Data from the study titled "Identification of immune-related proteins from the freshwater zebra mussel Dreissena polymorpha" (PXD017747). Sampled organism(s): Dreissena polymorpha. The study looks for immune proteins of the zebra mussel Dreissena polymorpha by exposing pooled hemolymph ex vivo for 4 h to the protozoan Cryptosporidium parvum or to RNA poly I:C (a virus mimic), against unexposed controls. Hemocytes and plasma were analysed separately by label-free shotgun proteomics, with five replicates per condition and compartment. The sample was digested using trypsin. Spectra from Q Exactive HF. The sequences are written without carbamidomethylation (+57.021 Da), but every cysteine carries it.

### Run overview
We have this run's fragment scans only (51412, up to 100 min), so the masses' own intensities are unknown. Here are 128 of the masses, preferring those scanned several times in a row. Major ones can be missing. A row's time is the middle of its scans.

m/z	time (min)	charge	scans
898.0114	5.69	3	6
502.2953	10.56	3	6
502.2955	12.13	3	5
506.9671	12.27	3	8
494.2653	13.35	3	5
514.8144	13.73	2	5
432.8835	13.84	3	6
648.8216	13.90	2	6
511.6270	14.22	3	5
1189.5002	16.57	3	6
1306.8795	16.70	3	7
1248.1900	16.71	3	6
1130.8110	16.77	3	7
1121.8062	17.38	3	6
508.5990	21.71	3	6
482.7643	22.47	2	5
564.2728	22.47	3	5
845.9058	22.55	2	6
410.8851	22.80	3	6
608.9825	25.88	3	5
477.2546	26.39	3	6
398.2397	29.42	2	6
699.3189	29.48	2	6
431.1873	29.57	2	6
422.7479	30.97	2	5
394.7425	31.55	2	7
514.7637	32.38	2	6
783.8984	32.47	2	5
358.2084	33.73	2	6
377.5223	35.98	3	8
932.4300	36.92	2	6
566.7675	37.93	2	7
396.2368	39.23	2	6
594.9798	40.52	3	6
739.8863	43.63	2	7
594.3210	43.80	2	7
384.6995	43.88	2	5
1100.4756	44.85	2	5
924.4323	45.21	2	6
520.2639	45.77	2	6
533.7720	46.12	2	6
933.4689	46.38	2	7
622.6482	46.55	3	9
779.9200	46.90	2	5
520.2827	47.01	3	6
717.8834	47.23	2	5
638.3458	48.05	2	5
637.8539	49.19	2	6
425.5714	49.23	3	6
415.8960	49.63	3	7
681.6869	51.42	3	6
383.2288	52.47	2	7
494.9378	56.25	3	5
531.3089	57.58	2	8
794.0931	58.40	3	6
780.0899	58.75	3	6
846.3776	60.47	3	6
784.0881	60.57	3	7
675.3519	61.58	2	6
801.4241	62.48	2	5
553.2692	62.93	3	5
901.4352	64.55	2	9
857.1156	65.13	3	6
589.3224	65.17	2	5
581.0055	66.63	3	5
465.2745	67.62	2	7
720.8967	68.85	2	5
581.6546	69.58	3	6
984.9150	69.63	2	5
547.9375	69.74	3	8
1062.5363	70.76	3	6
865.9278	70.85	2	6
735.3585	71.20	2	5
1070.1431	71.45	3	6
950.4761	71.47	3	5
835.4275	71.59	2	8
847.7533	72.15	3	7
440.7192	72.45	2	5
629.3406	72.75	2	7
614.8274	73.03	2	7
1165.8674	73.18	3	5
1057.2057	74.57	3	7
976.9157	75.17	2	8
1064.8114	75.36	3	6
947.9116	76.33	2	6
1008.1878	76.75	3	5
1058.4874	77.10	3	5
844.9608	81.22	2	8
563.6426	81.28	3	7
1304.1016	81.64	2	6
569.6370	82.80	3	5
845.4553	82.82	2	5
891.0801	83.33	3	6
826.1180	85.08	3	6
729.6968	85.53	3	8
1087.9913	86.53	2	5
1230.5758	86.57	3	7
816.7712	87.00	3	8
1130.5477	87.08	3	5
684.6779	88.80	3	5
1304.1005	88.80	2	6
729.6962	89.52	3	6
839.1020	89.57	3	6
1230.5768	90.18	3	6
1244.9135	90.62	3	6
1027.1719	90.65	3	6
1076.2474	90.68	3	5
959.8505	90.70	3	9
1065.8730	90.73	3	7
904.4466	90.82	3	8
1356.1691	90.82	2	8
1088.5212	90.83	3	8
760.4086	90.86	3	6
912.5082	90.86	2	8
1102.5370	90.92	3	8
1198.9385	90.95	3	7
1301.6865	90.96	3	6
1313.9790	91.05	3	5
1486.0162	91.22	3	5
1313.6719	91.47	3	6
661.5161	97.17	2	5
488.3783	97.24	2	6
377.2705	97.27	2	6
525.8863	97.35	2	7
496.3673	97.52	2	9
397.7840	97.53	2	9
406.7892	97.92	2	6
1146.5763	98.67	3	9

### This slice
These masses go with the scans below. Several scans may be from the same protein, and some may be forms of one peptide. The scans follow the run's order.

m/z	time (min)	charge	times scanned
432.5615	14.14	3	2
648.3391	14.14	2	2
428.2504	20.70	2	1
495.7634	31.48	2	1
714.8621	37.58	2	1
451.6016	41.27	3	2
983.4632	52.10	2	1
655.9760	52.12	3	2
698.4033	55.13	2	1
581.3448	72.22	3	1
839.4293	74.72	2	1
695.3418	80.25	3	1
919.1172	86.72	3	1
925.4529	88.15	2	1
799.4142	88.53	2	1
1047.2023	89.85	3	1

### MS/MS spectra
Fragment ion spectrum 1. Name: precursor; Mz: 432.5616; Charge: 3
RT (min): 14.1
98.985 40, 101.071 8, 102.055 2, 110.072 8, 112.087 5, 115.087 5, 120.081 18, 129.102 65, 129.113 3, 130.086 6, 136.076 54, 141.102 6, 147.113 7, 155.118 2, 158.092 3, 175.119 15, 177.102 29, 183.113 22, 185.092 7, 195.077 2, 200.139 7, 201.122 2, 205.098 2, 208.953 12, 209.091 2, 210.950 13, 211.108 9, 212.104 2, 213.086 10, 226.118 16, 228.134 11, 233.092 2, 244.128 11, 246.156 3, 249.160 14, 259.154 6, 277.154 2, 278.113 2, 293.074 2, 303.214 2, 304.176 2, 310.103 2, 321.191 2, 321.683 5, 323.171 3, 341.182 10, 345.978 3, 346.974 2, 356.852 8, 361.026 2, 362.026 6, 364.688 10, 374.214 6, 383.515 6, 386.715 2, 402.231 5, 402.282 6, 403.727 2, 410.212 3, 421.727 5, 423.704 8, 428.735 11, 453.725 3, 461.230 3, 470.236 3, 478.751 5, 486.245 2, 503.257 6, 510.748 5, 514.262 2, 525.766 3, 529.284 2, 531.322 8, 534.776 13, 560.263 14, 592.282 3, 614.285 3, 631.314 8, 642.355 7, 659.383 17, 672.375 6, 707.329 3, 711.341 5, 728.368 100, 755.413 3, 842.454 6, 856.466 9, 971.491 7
Matches:
#1 INPDKPQEQAR: 0.99
Peak annotations: y6 (728.37) | y1 (175.12) | y9^2 (534.78) | b2 (228.13) | y7^2 (428.74) | y6^2 (364.69) | internal PDK (341.18) | y7 (856.47) | b2-NH3 (211.11) | imm(Q) (101.07) | y5 (631.31) | y9^3 (356.85) | a2 (200.14) | y8 (971.49) | y3 (374.21) | y4 (503.26) | y6-NH3 (711.34) | imm(R-NH3) (112.09) | y1-NH3 (158.09) | imm(R) (129.11) | y2 (246.16) | y5-NH3 (614.29) | b9^2 (525.77) | imm(E) (102.06) | y8^2 (486.25)

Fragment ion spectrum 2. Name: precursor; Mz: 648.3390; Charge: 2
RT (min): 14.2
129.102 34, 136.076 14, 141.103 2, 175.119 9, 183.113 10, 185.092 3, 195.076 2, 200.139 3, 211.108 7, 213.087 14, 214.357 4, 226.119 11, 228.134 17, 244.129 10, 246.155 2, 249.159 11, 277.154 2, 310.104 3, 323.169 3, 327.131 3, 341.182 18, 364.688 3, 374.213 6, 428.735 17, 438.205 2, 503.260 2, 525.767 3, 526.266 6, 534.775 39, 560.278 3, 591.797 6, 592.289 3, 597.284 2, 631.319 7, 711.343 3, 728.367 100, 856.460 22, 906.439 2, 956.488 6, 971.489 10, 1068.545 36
The same neutral mass as scan 1, at another charge and at about the same time. The peaks in common include that scan's y4, y5, y6, y6^2, y7, y7^2, y8 and y9^2.
Matches:
#1 INPDKPQEQAR: 0.99
Peak annotations: y6 (728.37) | y9^2 (534.78) | y9 (1068.55) | y7 (856.46) | internal PDK (341.18) | b2 (228.13) | y7^2 (428.74) | internal PD (213.09) | internal PQ (226.12) | internal DK (244.13) | y8 (971.49) | y1 (175.12) | b2-NH3 (211.11) | y5 (631.32) | y3 (374.21) | y9-NH3^2 (526.27) | y10^2 (591.80) | internal PD-CO (185.09) | y6-NH3 (711.34) | a2 (200.14) | y6^2 (364.69) | internal NPD (327.13) | b9^2 (525.77) | y4 (503.26) | y2 (246.16)

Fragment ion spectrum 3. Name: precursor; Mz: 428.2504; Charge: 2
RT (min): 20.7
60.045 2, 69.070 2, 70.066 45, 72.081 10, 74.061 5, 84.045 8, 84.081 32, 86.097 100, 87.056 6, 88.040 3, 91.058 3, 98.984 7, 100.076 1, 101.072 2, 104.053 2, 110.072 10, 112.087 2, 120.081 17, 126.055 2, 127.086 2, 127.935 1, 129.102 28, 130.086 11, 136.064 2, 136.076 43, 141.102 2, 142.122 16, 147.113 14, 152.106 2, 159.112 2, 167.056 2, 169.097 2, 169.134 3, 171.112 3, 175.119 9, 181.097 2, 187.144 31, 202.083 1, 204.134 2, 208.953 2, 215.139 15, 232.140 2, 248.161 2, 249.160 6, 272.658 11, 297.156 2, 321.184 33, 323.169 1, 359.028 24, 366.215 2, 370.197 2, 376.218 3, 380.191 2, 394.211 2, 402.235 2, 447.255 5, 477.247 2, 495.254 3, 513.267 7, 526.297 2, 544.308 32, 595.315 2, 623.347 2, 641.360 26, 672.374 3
Matches:
#1 ITPPAGATK: 0.99
Peak annotations: imm(L/I) (86.10) | imm(P) (70.07) | y7^2 (321.18) | imm(K-NH3) (84.08) | y6 (544.31) | a2 (187.14) | y1-H2O (129.10) | y7 (641.36) | b2 (215.14) | y1 (147.11) | y6^2 (272.66) | y1-NH3 (130.09) | y5 (447.26) | imm(T) (74.06) | y4 (376.22) | internal PPAGAT (495.25) | internal PAGA (297.16) | y6-H2O (526.30) | internal PPAGA (394.21) | y2 (248.16) | y7-H2O (623.35) | internal PA-CO (141.10) | internal PA (169.10) | internal PPAG (323.17)

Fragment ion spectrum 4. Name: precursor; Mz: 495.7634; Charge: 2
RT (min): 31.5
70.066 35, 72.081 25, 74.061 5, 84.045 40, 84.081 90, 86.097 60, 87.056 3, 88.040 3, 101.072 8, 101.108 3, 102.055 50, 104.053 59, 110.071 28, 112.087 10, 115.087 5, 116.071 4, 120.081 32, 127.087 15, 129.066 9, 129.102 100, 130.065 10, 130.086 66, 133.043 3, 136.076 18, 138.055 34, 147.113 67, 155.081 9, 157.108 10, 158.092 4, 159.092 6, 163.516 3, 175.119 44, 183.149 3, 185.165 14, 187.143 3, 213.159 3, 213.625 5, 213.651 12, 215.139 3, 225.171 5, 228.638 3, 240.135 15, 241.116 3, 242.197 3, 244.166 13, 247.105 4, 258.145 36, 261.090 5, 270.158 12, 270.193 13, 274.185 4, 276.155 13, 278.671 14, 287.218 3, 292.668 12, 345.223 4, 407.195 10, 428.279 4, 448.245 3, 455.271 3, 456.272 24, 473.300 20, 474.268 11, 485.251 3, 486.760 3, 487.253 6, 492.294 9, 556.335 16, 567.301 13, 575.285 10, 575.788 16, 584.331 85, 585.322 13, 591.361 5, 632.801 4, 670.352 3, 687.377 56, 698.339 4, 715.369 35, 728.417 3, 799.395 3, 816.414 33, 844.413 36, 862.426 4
Matches:
#1 RLWQMEK: 0.98
Peak annotations: y1-H2O (129.10) | imm(K-NH3) (84.08) | b4 (584.33) | y1 (147.11) | y1-NH3 (130.09) | imm(L/I) (86.10) | imm(M) (104.05) | a5 (687.38) | imm(E) (102.06) | imm(E-H2O) (84.05) | b6 (844.41) | y2-H2O (258.15) | b5 (715.37) | y6-H2O (816.41) | b3 (456.27) | a4 (556.34) | b2 (270.19) | b4-NH3 (567.30) | y2 (276.16) | b4^2 (292.67) | imm(R-NH3) (112.09) | y3 (407.20) | imm(Q) (101.07) | p-NH3^2 (487.25) | imm(W) (159.09) | b5-NH3 (698.34) | a3 (428.28) | p-H2O^2 (486.76) | imm(K) (101.11) | a2 (242.20)

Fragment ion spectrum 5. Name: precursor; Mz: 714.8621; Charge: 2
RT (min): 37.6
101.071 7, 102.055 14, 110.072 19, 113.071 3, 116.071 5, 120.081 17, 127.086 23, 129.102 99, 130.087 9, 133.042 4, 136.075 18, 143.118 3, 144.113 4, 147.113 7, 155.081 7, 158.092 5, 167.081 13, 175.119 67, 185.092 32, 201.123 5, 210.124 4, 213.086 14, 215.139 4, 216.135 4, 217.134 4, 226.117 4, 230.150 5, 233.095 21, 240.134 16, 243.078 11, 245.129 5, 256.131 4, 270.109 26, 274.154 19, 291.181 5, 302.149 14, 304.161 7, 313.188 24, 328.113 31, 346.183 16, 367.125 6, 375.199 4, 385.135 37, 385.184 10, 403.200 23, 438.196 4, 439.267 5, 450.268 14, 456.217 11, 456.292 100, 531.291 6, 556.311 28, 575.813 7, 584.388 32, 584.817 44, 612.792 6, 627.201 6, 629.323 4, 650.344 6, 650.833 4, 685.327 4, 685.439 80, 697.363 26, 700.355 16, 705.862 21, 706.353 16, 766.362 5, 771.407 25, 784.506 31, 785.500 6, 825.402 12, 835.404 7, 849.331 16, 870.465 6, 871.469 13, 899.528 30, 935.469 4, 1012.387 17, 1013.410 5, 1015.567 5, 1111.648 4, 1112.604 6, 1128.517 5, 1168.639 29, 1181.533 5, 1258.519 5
Matches:
#1 EMGPDDVTKPAIR: 0.99
Peak annotations: y4 (456.29) | y6 (685.44) | y1 (175.12) | y11^2 (584.82) | internal GPDD (385.14) | y5 (584.39) | internal PD-CO (185.09) | y7 (784.51) | internal PDD (328.11) | y8 (899.53) | y11 (1168.64) | y10^2 (556.31) | internal GPD (270.11) | internal GP-CO (127.09) | p-H2O^2 (705.86) | a2 (233.10) | p-NH3^2 (706.35) | a1 (102.06) | y8^2 (450.27) | internal PD (213.09) | b2-H2O (243.08) | y11-H2O^2 (575.81) | internal GP (155.08) | b6-H2O (627.20) | y12^2 (650.34) | y1-NH3 (158.09) | internal TK (230.15) | y4-NH3 (439.27) | internal VT (201.12)

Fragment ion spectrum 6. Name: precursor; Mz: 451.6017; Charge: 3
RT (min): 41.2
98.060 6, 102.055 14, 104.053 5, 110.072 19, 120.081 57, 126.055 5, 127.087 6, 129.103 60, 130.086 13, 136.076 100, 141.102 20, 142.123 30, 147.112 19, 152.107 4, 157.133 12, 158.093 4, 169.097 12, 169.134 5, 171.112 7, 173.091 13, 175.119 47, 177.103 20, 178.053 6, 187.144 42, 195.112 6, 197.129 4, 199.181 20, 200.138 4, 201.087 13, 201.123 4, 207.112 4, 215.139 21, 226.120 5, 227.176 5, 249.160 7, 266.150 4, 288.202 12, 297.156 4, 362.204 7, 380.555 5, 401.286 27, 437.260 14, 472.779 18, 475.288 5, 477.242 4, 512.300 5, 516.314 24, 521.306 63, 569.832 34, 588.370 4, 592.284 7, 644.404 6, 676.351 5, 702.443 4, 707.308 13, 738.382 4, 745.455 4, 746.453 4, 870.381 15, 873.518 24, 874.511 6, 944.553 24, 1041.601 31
Relative to scan 3, the neutral mass is about 497.30 Da heavier. Recurring here: that scan's b2. Shifted by that mass: that scan's y1 to 644.40 (y5 here), y2 to 745.46 (y6 here), y4 to 873.52 (y8 here), y5 to 944.55 (y9 here), y6 to 1041.60 (y10 here).
Matches:
#1 ITPPAGATKDILR: 0.99
Peak annotations: y10^2 (521.31) | y1 (175.12) | a2 (187.14) | y11^2 (569.83) | y10 (1041.60) | y3 (401.29) | y8 (873.52) | y9 (944.55) | y4 (516.31) | b2 (215.14) | internal PA-CO (141.10) | internal IL-CO (199.18) | y9^2 (472.78) | y8^2 (437.26) | internal AT (173.09) | internal PA (169.10) | y2 (288.20) | internal PP (195.11) | y5 (644.40) | internal IL (227.18) | y10-H2O^2 (512.30) | internal PAG (226.12) | y1-NH3 (158.09) | y6 (745.46) | b2-H2O (197.13) | internal PAGA (297.16) | internal PPA (266.15)

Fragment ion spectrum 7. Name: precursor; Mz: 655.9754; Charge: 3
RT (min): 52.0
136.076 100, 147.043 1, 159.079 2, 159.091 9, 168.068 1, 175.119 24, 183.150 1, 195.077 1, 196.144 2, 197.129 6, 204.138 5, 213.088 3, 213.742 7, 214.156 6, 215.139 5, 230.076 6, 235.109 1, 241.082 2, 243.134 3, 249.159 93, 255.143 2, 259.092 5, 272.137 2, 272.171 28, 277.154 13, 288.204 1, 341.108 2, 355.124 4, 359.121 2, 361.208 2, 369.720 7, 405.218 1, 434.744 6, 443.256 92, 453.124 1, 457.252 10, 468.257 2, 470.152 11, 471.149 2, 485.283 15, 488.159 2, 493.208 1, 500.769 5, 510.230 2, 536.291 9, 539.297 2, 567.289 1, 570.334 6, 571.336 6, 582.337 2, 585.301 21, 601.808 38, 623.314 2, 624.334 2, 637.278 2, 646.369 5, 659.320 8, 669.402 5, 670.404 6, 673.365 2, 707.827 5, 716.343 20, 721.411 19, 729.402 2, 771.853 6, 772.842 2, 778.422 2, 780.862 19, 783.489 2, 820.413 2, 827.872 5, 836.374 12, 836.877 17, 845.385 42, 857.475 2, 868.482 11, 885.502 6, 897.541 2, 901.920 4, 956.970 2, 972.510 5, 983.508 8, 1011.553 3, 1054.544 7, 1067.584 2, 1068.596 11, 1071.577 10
Matches:
#1 YIEENDMADFPRPVNR: 0.99
Peak annotations: imm(Y) (136.08) | a2 (249.16) | y7^2 (443.26) | y14^2 (845.39) | y10^2 (601.81) | y1 (175.12) | y12^2 (716.34) | y13^2 (780.86) | y6-NH3 (721.41) | y14-NH3^2 (836.88) | y4 (485.28) | b2 (277.15) | y14-H2O^2 (836.37) | y7-NH3 (868.48) | y9 (1071.58) | y9^2 (536.29) | y8-NH3 (983.51) | y11^2 (659.32) | y9-NH3 (1054.54) | y6^2 (369.72) | y7-NH3^2 (434.74) | internal ND (230.08) | y7 (885.50) | internal PV (197.13) | y13-H2O^2 (771.85) | internal EE (259.09) | internal IE-CO (215.14) | y8^2 (500.77) | y12-NH3^2 (707.83) | y15^2 (901.92) | internal IE (243.13) | y2-NH3 (272.14) | internal EE-H2O (241.08) | internal EEND (488.16) | y6-NH3^2 (361.21) | y4-NH3 (468.26) | internal END-H2O (341.11) | internal END (359.12)

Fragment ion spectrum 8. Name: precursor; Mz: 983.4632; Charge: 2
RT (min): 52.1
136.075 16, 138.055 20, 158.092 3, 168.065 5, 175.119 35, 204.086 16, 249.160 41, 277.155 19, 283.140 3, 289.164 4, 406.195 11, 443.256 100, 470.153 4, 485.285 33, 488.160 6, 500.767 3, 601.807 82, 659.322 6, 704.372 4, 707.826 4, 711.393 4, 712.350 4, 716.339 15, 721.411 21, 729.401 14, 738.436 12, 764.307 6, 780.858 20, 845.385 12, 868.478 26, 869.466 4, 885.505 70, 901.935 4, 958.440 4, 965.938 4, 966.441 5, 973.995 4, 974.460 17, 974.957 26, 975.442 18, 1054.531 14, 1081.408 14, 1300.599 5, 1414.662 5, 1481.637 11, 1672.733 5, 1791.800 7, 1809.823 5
Same neutral mass as scan 7, in a different charge state and at about the same time. The peaks in common include scan 7's y7, y8^2, y10^2, y11^2, y12^2, y13^2, y14^2 and y15^2.
Matches:
#1 YIEENDMADFPRPVNR: 0.99
Peak annotations: y10^2 (601.81) | y7 (885.51) | a2 (249.16) | y1 (175.12) | y4 (485.29) | y7-NH3 (868.48) | p-NH3^2 (974.96) | y6-NH3 (721.41) | y13^2 (780.86) | b2 (277.16) | p-H2O^2 (974.46) | imm(Y) (136.08) | y12^2 (716.34) | b9 (1081.41) | y9-NH3 (1054.53) | y14^2 (845.39) | y6 (738.44) | b3 (406.20) | b12 (1481.64) | b15 (1791.80) | internal EEND (488.16) | y11^2 (659.32) | b6 (764.31) | y11-NH3 (1300.60) | y12-NH3 (1414.66) | y14-NH3 (1672.73) | y15^2 (901.94) | y2 (289.16) | y12-NH3^2 (707.83) | y8^2 (500.77) | y1-NH3 (158.09)

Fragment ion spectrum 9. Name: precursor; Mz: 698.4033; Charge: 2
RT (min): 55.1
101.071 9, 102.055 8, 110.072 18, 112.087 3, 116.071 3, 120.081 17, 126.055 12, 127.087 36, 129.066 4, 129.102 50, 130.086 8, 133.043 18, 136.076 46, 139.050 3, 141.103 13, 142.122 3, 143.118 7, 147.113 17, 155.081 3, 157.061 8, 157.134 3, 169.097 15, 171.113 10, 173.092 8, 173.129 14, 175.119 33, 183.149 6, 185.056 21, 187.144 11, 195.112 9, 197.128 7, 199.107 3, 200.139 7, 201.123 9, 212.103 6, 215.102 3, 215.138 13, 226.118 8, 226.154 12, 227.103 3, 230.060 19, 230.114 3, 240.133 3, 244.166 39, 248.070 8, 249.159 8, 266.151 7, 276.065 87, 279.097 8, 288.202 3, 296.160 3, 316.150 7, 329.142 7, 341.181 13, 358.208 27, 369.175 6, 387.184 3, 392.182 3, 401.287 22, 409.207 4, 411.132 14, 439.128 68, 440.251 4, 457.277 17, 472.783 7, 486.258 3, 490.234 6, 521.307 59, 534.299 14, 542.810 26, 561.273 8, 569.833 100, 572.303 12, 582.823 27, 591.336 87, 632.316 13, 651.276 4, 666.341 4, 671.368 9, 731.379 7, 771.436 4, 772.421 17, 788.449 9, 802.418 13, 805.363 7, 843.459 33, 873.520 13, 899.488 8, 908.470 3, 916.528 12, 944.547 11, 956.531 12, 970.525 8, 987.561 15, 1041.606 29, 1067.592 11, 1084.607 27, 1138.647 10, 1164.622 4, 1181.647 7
Against scan 6, the neutral mass is about 43.01 Da heavier. Recurring here: scan 6's b2, y1, y2 and y3. Moved by the same mass, divided by the ion's charge: scan 6's y6 to 788.45, y8 to 916.53, y9 to 987.56, y10 to 1084.61, y10^2 to 542.81.
Matches:
#1 ITPPAGATK[Carbamyl]DILR: 0.85
#2 anything else: 0.15
Peak annotations: y11^2 (591.34) | y1 (175.12) | y11-NH3^2 (582.82) | y10 (1084.61) | y10^2 (542.81) | y3 (401.29) | y9 (987.56) | y10-NH3^2 (534.30) | b2 (215.14) | y8 (916.53) | a2 (187.14) | y10-NH3 (1067.59) | y6 (788.45) | y9-NH3 (970.53) | internal PAG (226.12) | y8-NH3 (899.49) | y11 (1181.65) | internal PPA (266.15) | b2-H2O (197.13) | internal GAT-H2O (212.10) | y11-NH3 (1164.62) | y6-NH3 (771.44) | internal TPP (296.16) | internal GAT (230.11) | y2 (288.20) | imm(R-NH3) (112.09)

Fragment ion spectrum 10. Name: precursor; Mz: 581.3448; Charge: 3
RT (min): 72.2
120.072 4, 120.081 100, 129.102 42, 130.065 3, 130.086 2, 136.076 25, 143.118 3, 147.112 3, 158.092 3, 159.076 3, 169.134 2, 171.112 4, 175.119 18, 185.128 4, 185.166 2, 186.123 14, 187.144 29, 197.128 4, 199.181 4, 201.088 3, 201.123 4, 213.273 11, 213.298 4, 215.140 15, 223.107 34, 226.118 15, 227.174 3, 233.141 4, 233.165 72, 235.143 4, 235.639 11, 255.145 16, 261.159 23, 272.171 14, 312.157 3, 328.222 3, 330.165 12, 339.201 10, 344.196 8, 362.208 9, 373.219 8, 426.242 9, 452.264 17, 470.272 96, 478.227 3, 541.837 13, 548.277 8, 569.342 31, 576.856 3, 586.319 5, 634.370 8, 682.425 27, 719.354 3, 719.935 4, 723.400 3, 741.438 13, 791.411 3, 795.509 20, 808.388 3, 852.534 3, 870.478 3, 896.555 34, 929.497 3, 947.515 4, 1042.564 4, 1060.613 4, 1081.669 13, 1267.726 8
Matches:
#1 FLTLDAGKTLLVPTPR: 0.99
Peak annotations: imm(F) (120.08) | y4 (470.27) | a2 (233.17) | y8 (896.56) | y5 (569.34) | internal LT-CO (187.14) | y6 (682.43) | b2 (261.16) | y7 (795.51) | y1 (175.12) | y4-H2O (452.26) | y2-NH3 (255.15) | internal LT (215.14) | y2 (272.17) | internal GK (186.12) | y14^2 (741.44) | y10 (1081.67) | internal TLD (330.17) | y4^2 (235.64) | b3 (362.21) | y12 (1267.73) | y12^2 (634.37) | y3 (373.22) | b3-H2O (344.20) | internal LL-CO (199.18) | b10 (1060.61) | b9 (947.52) | internal VP (197.13) | internal TLD-H2O (312.16) | y1-NH3 (158.09) | internal LL (227.17) | y11^2 (576.86) | b9-H2O (929.50) | internal LTL (328.22) | internal VP-CO (169.13)

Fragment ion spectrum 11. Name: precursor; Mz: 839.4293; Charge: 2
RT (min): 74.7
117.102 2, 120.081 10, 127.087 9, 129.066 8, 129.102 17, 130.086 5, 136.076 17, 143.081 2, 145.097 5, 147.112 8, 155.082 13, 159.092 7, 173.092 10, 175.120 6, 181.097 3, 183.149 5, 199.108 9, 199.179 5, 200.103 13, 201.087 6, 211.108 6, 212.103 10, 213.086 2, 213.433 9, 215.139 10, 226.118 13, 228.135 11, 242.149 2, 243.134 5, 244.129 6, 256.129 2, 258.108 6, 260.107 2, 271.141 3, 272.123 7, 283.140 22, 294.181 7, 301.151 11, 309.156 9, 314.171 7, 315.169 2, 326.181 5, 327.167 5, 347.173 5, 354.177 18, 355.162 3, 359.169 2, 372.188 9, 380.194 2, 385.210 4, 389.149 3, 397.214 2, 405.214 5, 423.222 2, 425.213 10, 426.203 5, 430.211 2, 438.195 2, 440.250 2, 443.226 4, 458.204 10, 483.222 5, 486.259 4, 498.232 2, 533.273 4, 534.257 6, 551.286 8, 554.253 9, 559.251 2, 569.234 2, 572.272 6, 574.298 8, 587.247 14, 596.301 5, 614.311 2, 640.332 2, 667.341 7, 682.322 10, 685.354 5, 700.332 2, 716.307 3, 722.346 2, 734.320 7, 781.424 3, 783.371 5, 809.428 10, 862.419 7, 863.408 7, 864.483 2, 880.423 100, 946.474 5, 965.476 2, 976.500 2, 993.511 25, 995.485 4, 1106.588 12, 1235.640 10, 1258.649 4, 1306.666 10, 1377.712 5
Matches:
#1 GAATAAELIPTMQEFK: 0.99
Peak annotations: y7 (880.42) | y8 (993.51) | b4-H2O (283.14) | b5-H2O (354.18) | y1-H2O (129.10) | internal PTMQE (587.25) | internal AT-H2O (155.08) | internal AAT-H2O (226.12) | b3 (200.10) | y9 (1106.59) | b4 (301.15) | y5 (682.32) | internal PTMQ (458.20) | b6-H2O (425.21) | internal AT (173.09) | y10 (1235.64) | imm(F) (120.08) | y11 (1306.67) | internal EL-CO (215.14) | internal PT (199.11) | b7-H2O (554.25) | b5 (372.19) | b2 (129.07) | y1 (147.11) | y4 (551.29) | internal AEL (314.17) | internal AAE (272.12) | internal PTMQEF (734.32) | y7-H2O (862.42) | y2 (294.18) | b8-H2O (667.34) | y7-NH3 (863.41) | internal AAT (244.13) | y4-NH3 (534.26) | b7 (572.27) | internal AE (201.09) | internal QE (258.11) | y3-H2O (405.21) | b8 (685.35) | y6 (783.37) | y12 (1377.71) | y1-NH3 (130.09) | internal AT-CO (145.10) | internal EL (243.13) | internal AAEL (385.21) | y4-H2O (533.27) | b6 (443.23) | internal PT-H2O (181.10) | internal MQE (389.15) | y3 (423.22) | internal MQ (260.11) | internal AA (143.08)

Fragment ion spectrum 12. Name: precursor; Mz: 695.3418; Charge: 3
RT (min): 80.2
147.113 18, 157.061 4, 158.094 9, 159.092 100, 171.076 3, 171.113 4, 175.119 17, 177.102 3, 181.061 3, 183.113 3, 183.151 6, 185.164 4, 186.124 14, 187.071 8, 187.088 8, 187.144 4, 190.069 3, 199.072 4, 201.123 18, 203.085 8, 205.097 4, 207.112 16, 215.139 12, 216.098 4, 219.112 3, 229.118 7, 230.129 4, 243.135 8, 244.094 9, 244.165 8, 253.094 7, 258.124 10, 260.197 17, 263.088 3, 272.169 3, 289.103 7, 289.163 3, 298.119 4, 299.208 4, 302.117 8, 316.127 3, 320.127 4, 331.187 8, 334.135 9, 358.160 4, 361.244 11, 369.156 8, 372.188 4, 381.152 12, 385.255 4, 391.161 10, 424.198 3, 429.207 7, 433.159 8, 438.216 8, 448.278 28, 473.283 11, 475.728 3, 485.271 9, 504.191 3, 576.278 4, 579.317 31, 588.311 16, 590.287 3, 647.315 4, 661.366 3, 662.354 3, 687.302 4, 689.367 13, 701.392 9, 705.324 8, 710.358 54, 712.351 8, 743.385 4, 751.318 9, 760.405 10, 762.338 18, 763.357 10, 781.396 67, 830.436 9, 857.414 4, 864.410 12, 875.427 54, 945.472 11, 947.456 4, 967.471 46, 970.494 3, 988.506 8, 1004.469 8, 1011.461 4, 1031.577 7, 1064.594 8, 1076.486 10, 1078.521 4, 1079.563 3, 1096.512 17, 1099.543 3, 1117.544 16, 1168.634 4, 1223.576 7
Matches:
#1 IGKGEGFADLEWAMMSTIK: 0.99
Peak annotations: imm(W) (159.09) | y7 (781.40) | y6 (710.36) | b9 (875.43) | y8 (967.47) | y5 (579.32) | y4 (448.28) | internal DL-CO (201.12) | y1 (147.11) | y2 (260.20) | y9 (1096.51) | b11 (1117.54) | internal GK (186.12) | b7 (689.37) | internal TI (215.14) | y3 (361.24) | internal WA (258.12) | b8 (760.41) | internal GEGF (391.16) | y13-NH3^2 (763.36) | b5 (485.27) | internal GEG (244.09) | internal GE (187.07) | b9^2 (438.22) | internal AM (203.09) | internal LE (243.14) | internal MST-H2O (302.12) | b10 (988.51) | b9-H2O^2 (429.21) | internal DL (229.12) | b8-NH3^2 (372.19) | internal TI-CO (187.14) | b9-H2O (857.41) | b2 (171.11) | internal WA-CO (230.13) | internal MST (320.13) | internal DLE (358.16) | internal EW-H2O (298.12) | internal GF (205.10) | b3 (299.21) | b10-H2O (970.49) | a7 (661.37) | internal GF-CO (177.10) | y8-NH3^2 (475.73) | internal EW (316.13) | internal MM (263.09) | b11-H2O (1099.54) | internal FA (219.11)

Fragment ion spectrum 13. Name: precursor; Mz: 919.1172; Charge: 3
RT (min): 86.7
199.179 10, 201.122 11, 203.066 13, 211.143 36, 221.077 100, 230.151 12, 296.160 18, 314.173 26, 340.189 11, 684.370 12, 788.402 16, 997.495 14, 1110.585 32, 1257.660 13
Matches:
#1 TKPLEANEGGLFSGLSCLDSPLFVSD with an M+2 precursor: 0.60
#2 anything else: 0.40
Peak annotations: y2 (221.08) | internal PL (211.14) | b11 (1110.59) | internal LEA (314.17) | internal LEA-H2O (296.16) | b10 (997.50) | y2-H2O (203.07) | b12 (1257.66) | b2 (230.15) | internal PLE (340.19) | internal LS (201.12)

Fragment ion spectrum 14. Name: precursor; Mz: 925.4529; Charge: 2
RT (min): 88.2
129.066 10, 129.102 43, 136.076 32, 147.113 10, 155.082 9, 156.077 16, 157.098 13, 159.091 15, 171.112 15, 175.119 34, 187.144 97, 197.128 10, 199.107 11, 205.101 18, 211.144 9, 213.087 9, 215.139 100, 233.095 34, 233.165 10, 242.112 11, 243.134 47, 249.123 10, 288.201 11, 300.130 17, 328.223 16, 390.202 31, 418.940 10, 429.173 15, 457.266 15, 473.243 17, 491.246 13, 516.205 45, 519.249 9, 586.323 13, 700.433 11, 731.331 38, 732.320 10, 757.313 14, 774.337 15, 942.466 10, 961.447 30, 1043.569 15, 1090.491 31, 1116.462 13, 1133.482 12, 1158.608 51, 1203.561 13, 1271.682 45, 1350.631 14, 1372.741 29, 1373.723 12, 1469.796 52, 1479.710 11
Matches: no confident match

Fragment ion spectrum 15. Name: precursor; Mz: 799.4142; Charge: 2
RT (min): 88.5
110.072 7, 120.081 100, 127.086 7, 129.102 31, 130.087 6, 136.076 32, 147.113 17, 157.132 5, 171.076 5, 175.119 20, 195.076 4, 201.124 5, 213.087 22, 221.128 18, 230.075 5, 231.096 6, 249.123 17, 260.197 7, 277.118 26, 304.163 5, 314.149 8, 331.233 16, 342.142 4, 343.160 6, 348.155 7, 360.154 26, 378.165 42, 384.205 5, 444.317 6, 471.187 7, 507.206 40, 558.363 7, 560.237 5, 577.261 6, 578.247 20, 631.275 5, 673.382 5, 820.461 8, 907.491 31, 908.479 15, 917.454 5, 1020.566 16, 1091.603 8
Matches:
#1 [Acetyl]-STFEALSFDNLALK: 0.90
Peak annotations: imm(F) (120.08) | b3 (378.17) | b4 (507.21) | y1-H2O (129.10) | y8 (907.49) | b3-H2O (360.15) | internal FE (277.12) | b2-H2O (213.09) | b5 (578.25) | internal TF-CO (221.13) | y1 (147.11) | internal TF (249.12) | y3 (331.23) | y9 (1020.57) | y7 (820.46) | y10 (1091.60) | y2 (260.20) | internal FEA (348.16) | y5 (558.36) | y1-NH3 (130.09) | y4 (444.32) | b2 (231.10) | internal DNL (343.16) | b5-H2O (560.24) | internal LS (201.12) | y6 (673.38) | internal DN (230.08)

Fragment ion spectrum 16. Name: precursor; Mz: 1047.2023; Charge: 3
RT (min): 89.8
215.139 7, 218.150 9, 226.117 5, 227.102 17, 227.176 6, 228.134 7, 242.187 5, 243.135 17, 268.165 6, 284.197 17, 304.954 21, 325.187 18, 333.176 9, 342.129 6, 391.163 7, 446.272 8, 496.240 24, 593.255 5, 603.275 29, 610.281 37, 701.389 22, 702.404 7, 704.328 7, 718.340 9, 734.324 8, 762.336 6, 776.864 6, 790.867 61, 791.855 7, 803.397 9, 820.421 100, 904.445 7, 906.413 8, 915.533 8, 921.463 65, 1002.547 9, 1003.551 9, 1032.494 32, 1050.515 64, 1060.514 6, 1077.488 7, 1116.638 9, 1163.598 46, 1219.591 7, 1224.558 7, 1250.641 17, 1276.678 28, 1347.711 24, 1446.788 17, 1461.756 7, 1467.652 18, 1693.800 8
Matches: not identified

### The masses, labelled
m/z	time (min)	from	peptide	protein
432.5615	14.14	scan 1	INPDKPQEQAR	Methenyltetrahydrofolate synthase domain-containing protein (A0A9D3Z3N2)
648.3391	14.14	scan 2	INPDKPQEQAR	Methenyltetrahydrofolate synthase domain-containing protein (A0A9D3Z3N2)
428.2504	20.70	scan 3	ITPPAGATK	Methenyltetrahydrofolate synthase domain-containing protein (A0A9D3Z3N2)
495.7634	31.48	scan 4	RLWQMEK	Methenyltetrahydrofolate synthase domain-containing protein (A0A9D3Z3N2)
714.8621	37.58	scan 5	EMGPDDVTKPAIR	Methenyltetrahydrofolate synthase domain-containing protein (A0A9D3Z3N2)
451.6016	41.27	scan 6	ITPPAGATKDILR	Methenyltetrahydrofolate synthase domain-containing protein (A0A9D3Z3N2)
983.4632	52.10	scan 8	YIEENDMADFPRPVNR	Methenyltetrahydrofolate synthase domain-containing protein (A0A9D3Z3N2)
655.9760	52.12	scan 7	YIEENDMADFPRPVNR	Methenyltetrahydrofolate synthase domain-containing protein (A0A9D3Z3N2)
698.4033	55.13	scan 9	ITPPAGATK[Carbamyl]DILR	Methenyltetrahydrofolate synthase domain-containing protein (A0A9D3Z3N2)
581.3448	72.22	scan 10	FLTLDAGKTLLVPTPR	Methenyltetrahydrofolate synthase domain-containing protein (A0A9D3Z3N2)
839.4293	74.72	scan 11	GAATAAELIPTMQEFK	Methenyltetrahydrofolate synthase domain-containing protein (A0A9D3Z3N2)
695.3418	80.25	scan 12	IGKGEGFADLEWAMMSTIK	Methenyltetrahydrofolate synthase domain-containing protein (A0A9D3Z3N2)
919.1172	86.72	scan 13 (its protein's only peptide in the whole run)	TKPLEANEGGLFSGLSCLDSPLFVSD with an M+2 precursor (uncertain)	Glutathione synthetase (A0A9D4G854), if the peptide is right (rests on one peptide)
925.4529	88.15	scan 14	unlabelled	-
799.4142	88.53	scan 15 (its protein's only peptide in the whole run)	[Acetyl]-STFEALSFDNLALK	Selenoprotein O (A0A9D4GYD4) (rests on one peptide)
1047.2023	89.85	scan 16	unlabelled	-

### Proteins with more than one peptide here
- Scans 1, 2, 3, 4, 5, 6, 7, 8, 9, 10, 11 and 12: 9 peptides of Methenyltetrahydrofolate synthase domain-containing protein (DPMN_070751, A0A9D3Z3N2). These scans cover residues 39-51, 57-72, 79-94, 101-127, 136-148, 188-206 and 278-284 of its 326 residues.